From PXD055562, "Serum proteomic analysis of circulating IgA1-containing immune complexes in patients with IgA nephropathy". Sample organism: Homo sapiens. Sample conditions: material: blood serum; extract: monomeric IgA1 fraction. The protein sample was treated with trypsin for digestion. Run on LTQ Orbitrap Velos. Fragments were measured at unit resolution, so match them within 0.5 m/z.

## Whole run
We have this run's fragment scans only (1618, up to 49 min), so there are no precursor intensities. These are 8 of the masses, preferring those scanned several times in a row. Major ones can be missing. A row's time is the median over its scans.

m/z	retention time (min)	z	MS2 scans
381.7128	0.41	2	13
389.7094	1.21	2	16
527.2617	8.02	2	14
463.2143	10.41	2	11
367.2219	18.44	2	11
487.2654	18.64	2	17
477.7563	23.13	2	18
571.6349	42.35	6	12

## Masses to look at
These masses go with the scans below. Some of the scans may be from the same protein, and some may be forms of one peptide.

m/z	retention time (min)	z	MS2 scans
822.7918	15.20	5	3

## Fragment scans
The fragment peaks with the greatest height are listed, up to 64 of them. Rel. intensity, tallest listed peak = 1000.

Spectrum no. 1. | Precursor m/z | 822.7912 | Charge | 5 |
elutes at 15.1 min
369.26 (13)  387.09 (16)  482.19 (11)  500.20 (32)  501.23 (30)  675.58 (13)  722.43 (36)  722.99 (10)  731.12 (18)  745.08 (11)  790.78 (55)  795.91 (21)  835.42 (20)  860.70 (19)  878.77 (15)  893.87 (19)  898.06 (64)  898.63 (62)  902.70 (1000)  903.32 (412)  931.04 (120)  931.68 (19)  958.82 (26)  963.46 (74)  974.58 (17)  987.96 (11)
Peptide: NLFSPIMSENHGHMPLQPNASLNEEEGTQGHPDGTPPK at M+2
Certainty: 0.35
Could also be: VAGDLPYGWEQETDENGQVFFVDHINKRTTYLDPR - 0.15; NLFSPIMSENHGHMPLQPNASLN[+0.9840]EEEGTQGHPDGTPPK at M+1 - 0.05; N[+0.9840]LFSPIMSENHGHMPLQPNASLNEEEGTQGHPDGTPPK at M+1 - 0.05; none of these - 0.40
Source protein: Pro-interleukin-16 (IL16, Q14005), if the peptide is right
Matched peaks for the leading candidate: 903.32 b16(2+) or y17(2+)

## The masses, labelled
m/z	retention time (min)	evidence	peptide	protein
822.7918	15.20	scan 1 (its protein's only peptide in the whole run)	NLFSPIMSENHGHMPLQPNASLNEEEGTQGHPDGTPPK at M+2 (only a guess)	IL16, if the peptide is right (rests on one peptide)